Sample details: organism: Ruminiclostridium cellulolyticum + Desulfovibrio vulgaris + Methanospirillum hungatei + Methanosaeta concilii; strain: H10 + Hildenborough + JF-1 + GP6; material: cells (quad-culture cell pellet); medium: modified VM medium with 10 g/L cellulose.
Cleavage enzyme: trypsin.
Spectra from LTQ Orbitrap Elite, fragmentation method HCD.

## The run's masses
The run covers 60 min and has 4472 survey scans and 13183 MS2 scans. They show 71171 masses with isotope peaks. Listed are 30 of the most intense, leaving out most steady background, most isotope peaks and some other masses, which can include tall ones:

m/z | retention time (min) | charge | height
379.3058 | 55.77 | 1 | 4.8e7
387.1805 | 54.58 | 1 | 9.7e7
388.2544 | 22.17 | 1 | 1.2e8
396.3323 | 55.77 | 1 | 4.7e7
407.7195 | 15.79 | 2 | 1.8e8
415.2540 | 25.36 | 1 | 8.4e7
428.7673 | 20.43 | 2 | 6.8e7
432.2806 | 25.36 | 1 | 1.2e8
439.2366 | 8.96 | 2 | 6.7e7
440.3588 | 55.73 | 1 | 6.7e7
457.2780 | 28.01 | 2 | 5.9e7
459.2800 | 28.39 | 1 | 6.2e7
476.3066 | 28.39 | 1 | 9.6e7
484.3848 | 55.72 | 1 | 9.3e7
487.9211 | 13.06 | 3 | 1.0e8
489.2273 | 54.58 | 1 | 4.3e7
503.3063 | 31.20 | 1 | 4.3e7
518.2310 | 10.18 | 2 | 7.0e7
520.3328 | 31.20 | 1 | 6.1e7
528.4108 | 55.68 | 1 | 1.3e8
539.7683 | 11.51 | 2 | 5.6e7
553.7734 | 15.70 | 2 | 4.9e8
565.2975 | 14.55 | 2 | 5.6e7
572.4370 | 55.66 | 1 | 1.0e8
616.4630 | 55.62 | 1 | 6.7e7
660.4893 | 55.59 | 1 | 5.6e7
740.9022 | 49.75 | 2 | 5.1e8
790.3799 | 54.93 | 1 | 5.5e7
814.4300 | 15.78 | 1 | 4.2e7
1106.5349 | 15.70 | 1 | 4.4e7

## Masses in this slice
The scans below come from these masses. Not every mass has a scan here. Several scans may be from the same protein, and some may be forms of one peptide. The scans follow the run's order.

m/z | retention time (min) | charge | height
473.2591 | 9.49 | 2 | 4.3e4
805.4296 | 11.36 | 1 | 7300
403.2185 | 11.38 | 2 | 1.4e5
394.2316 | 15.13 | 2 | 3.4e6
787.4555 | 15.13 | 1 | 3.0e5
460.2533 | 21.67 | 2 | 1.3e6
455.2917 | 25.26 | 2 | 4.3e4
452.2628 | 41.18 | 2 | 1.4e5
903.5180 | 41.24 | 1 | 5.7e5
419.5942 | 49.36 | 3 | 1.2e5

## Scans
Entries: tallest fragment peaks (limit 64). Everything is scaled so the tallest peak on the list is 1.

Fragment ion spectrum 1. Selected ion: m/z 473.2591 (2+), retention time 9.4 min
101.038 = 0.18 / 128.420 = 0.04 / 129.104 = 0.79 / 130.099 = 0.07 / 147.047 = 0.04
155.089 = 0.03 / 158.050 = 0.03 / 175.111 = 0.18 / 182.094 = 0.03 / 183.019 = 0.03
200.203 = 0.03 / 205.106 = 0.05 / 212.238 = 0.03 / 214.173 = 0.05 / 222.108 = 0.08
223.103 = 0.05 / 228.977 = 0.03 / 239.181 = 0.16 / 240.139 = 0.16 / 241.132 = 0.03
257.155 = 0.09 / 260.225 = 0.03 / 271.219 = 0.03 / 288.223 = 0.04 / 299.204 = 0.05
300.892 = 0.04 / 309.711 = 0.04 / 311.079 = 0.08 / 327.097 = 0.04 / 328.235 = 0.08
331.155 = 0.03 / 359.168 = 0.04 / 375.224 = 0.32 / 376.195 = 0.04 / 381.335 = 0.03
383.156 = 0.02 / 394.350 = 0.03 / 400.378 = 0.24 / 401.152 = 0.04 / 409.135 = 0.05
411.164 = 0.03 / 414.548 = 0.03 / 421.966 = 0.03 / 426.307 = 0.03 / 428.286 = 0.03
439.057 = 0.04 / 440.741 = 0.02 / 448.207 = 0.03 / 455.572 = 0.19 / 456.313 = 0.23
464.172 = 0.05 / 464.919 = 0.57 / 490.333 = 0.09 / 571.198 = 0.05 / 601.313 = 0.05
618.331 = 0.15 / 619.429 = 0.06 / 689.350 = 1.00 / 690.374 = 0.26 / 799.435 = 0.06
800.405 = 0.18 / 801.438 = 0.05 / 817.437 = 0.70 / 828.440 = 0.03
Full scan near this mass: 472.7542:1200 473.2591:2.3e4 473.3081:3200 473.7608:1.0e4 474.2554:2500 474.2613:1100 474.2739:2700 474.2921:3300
Annotation:
175.111	y1+ +R
375.224	y3+ +SI
618.331	y5+ +QD
689.350	y6+ +A
817.437	y7+ +Q
257.155	b2+ +KQ
601.313	y5-NH3+
799.435	y7-H2O+
800.405	y7-NH3+
240.139	b2-NH3+
Call: KQAQDSIR 0.99
Source protein: Small ribosomal subunit protein uS2 (rpsB, B8I6D2)

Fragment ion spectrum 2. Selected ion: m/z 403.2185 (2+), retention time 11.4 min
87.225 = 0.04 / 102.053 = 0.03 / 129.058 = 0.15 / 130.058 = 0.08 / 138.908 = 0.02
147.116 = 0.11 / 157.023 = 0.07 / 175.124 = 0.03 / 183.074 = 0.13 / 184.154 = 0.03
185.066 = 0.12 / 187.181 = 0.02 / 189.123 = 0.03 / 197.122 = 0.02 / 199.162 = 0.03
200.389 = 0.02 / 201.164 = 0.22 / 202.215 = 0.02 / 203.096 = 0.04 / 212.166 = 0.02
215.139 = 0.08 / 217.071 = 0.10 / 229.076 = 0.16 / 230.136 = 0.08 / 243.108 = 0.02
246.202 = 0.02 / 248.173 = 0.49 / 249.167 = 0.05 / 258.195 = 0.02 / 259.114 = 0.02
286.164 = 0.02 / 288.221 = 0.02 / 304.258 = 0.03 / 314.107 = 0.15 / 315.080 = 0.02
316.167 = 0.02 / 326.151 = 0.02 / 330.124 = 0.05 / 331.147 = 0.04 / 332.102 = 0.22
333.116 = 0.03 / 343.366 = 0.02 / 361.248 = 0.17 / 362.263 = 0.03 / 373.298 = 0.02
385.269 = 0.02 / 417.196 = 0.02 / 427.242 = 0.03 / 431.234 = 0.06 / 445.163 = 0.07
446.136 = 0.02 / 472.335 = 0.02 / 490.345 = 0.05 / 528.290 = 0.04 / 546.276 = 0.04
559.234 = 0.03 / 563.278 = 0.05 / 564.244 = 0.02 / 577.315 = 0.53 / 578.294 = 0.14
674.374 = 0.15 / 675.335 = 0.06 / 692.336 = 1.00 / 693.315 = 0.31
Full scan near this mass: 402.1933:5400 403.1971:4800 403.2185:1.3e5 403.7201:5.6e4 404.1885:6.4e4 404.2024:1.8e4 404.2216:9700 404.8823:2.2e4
Annotation:
147.116	y1+ +K
361.248	y3+ +IT
577.315	y5+ +SE
692.336	y6+ +D
675.335	y6-NH3+
102.053	imm. E
Call: IDSEITK 0.95
Source protein: Anti-sigma F factor antagonist (Ccel_2286, B8I4W9)

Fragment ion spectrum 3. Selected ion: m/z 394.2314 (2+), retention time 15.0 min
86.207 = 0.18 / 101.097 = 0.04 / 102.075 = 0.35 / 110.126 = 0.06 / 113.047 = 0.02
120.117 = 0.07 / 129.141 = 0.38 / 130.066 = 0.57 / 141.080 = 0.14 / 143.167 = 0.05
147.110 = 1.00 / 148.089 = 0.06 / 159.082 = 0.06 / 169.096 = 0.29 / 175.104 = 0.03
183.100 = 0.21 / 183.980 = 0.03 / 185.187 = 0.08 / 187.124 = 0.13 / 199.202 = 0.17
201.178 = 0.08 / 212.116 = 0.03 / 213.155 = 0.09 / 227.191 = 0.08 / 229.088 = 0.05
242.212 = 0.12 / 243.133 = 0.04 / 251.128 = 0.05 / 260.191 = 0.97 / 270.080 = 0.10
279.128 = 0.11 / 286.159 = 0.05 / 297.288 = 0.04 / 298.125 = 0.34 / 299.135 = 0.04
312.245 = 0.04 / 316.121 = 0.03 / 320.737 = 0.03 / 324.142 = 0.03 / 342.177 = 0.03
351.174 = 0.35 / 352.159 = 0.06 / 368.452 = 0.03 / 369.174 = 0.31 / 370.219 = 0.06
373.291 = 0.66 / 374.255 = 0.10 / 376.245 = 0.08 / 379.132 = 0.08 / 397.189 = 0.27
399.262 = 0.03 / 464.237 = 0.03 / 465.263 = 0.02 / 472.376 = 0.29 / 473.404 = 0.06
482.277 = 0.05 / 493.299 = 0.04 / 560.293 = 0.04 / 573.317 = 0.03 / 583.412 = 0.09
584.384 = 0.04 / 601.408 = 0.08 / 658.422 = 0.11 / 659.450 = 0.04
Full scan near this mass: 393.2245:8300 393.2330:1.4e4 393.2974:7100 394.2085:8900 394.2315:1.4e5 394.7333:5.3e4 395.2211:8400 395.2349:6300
Annotation:
147.110	y1+ +K
260.191	y2+ +L
373.291	y3+ +I
472.376	y4+ +V
601.408	y5+ +E
658.422	y6+ +G
316.121	b3+ +EGE
583.412	y5-H2O+
584.384	y5-NH3+
397.189	b4-H2O+
159.082	a2+
Call: EGEVILK 0.99
Source protein: Transcriptional regulator, AbrB family (Ccel_3088, B8I054)

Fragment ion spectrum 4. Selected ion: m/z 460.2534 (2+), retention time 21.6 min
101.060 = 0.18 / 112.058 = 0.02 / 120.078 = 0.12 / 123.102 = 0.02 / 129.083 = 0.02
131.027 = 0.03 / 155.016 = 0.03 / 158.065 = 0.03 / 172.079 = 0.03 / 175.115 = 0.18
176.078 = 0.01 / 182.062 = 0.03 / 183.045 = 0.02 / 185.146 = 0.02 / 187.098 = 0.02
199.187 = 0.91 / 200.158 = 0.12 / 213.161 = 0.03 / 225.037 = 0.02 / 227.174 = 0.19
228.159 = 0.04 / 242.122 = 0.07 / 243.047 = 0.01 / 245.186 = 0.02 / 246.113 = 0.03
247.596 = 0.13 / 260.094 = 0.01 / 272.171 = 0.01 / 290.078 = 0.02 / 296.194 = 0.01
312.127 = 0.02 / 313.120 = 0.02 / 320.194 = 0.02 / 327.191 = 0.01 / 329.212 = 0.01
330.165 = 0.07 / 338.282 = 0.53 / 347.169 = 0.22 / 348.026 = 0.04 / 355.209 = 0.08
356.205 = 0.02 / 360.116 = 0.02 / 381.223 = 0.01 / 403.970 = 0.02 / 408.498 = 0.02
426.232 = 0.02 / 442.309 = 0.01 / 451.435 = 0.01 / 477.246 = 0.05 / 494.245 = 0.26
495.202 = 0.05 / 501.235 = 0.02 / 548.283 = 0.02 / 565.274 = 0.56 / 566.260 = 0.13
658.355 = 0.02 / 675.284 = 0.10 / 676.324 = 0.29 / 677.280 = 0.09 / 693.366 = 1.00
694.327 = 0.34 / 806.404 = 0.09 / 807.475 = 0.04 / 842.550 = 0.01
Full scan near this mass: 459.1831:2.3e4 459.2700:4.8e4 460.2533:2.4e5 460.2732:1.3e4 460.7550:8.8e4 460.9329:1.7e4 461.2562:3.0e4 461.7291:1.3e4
Annotation:
175.115	y1+ +R
347.169	y3+ +GD
494.245	y4+ +F
565.274	y5+ +A
806.404	y7+ +IQ
227.174	b2+ +LI
676.324	y6-NH3+
199.187	a2+
120.078	imm. F
Call: LIQAFGDR 0.99
Source protein: Hydrogenase accessory protein HypB (Ccel_3363, B8I1L7)

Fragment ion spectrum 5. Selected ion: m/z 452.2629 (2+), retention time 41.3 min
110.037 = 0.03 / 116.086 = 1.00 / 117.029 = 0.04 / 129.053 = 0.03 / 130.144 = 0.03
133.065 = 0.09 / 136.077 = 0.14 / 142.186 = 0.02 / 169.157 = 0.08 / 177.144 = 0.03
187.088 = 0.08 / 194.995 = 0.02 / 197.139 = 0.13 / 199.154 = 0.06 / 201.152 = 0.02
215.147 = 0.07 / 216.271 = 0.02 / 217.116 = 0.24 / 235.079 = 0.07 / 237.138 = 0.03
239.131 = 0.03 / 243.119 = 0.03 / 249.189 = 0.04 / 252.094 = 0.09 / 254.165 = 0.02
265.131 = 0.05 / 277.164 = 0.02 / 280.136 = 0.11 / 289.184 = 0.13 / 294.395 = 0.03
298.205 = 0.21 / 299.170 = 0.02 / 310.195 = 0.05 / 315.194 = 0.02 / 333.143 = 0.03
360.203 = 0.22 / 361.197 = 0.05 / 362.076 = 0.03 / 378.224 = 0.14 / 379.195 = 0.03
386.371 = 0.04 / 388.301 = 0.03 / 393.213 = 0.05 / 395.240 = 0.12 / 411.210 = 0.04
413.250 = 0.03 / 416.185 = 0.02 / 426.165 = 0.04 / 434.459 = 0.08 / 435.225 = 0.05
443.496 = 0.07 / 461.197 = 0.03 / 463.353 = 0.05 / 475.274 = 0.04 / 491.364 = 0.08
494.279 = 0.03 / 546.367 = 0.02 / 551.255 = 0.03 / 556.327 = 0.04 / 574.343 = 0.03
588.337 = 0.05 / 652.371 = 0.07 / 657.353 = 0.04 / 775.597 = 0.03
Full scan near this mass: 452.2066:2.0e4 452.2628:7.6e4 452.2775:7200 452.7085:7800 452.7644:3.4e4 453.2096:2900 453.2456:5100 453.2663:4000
Annotation:
217.116	y2+ +TP
413.250	y4+ +PV
215.147	b2+ +IT
588.337	b5+ +YLP
395.240	y4-H2O+
360.203	b3-H2O+
136.077	imm. Y
Call: ITYLPVTP 0.99
Source protein: cellulase (Ccel_0379, B8I5U7)

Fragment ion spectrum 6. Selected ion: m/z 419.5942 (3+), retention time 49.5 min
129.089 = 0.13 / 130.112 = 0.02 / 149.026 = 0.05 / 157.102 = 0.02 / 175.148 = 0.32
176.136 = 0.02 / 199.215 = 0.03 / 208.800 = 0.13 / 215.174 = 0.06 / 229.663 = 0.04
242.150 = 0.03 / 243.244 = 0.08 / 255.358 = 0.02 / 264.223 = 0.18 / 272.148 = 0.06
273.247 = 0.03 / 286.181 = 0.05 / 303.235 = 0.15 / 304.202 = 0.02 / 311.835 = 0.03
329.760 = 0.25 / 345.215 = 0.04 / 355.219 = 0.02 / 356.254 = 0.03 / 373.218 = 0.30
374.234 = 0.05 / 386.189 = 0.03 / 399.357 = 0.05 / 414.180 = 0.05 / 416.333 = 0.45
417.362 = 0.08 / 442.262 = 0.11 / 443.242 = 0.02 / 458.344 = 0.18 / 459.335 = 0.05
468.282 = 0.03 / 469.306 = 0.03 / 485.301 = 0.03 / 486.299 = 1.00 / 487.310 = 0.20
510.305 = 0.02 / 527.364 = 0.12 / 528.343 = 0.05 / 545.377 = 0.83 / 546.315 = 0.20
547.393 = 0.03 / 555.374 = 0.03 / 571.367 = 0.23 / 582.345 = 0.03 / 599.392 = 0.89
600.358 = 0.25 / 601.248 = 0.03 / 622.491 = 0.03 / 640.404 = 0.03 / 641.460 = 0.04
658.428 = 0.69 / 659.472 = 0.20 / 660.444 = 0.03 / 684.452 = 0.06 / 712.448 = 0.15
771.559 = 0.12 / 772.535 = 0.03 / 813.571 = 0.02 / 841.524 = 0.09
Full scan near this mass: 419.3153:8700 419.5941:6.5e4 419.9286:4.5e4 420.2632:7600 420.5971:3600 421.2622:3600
Annotation:
229.663	y4++
571.367	b5+
286.181	b5++
485.301	b9++
Call: NLKSKDLLGLR 0.70; alternatively something unlisted 0.30
Source protein: Aspartate carbamoyltransferase catalytic subunit (pyrB, B8I769), if the peptide is right

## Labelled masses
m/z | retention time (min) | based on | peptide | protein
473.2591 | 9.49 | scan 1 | KQAQDSIR | rpsB
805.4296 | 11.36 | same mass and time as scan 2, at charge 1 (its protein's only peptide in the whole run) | IDSEITK | Anti-sigma F factor antagonist (B8I4W9) (rests on one peptide)
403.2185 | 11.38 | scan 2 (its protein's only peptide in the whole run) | IDSEITK | Anti-sigma F factor antagonist (B8I4W9) (rests on one peptide)
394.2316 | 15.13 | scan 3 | EGEVILK | Transcriptional regulator, AbrB family (B8I054)
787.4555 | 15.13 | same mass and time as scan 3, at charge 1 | EGEVILK | Transcriptional regulator, AbrB family (B8I054)
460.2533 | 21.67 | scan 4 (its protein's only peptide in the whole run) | LIQAFGDR | Hydrogenase accessory protein HypB (B8I1L7) (rests on one peptide)
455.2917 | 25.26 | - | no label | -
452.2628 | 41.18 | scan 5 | ITYLPVTP | cellulase (B8I5U7)
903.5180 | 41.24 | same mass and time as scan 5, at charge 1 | ITYLPVTP | cellulase (B8I5U7)
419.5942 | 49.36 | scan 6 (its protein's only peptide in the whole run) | NLKSKDLLGLR (uncertain) | pyrB, if the peptide is right (rests on one peptide)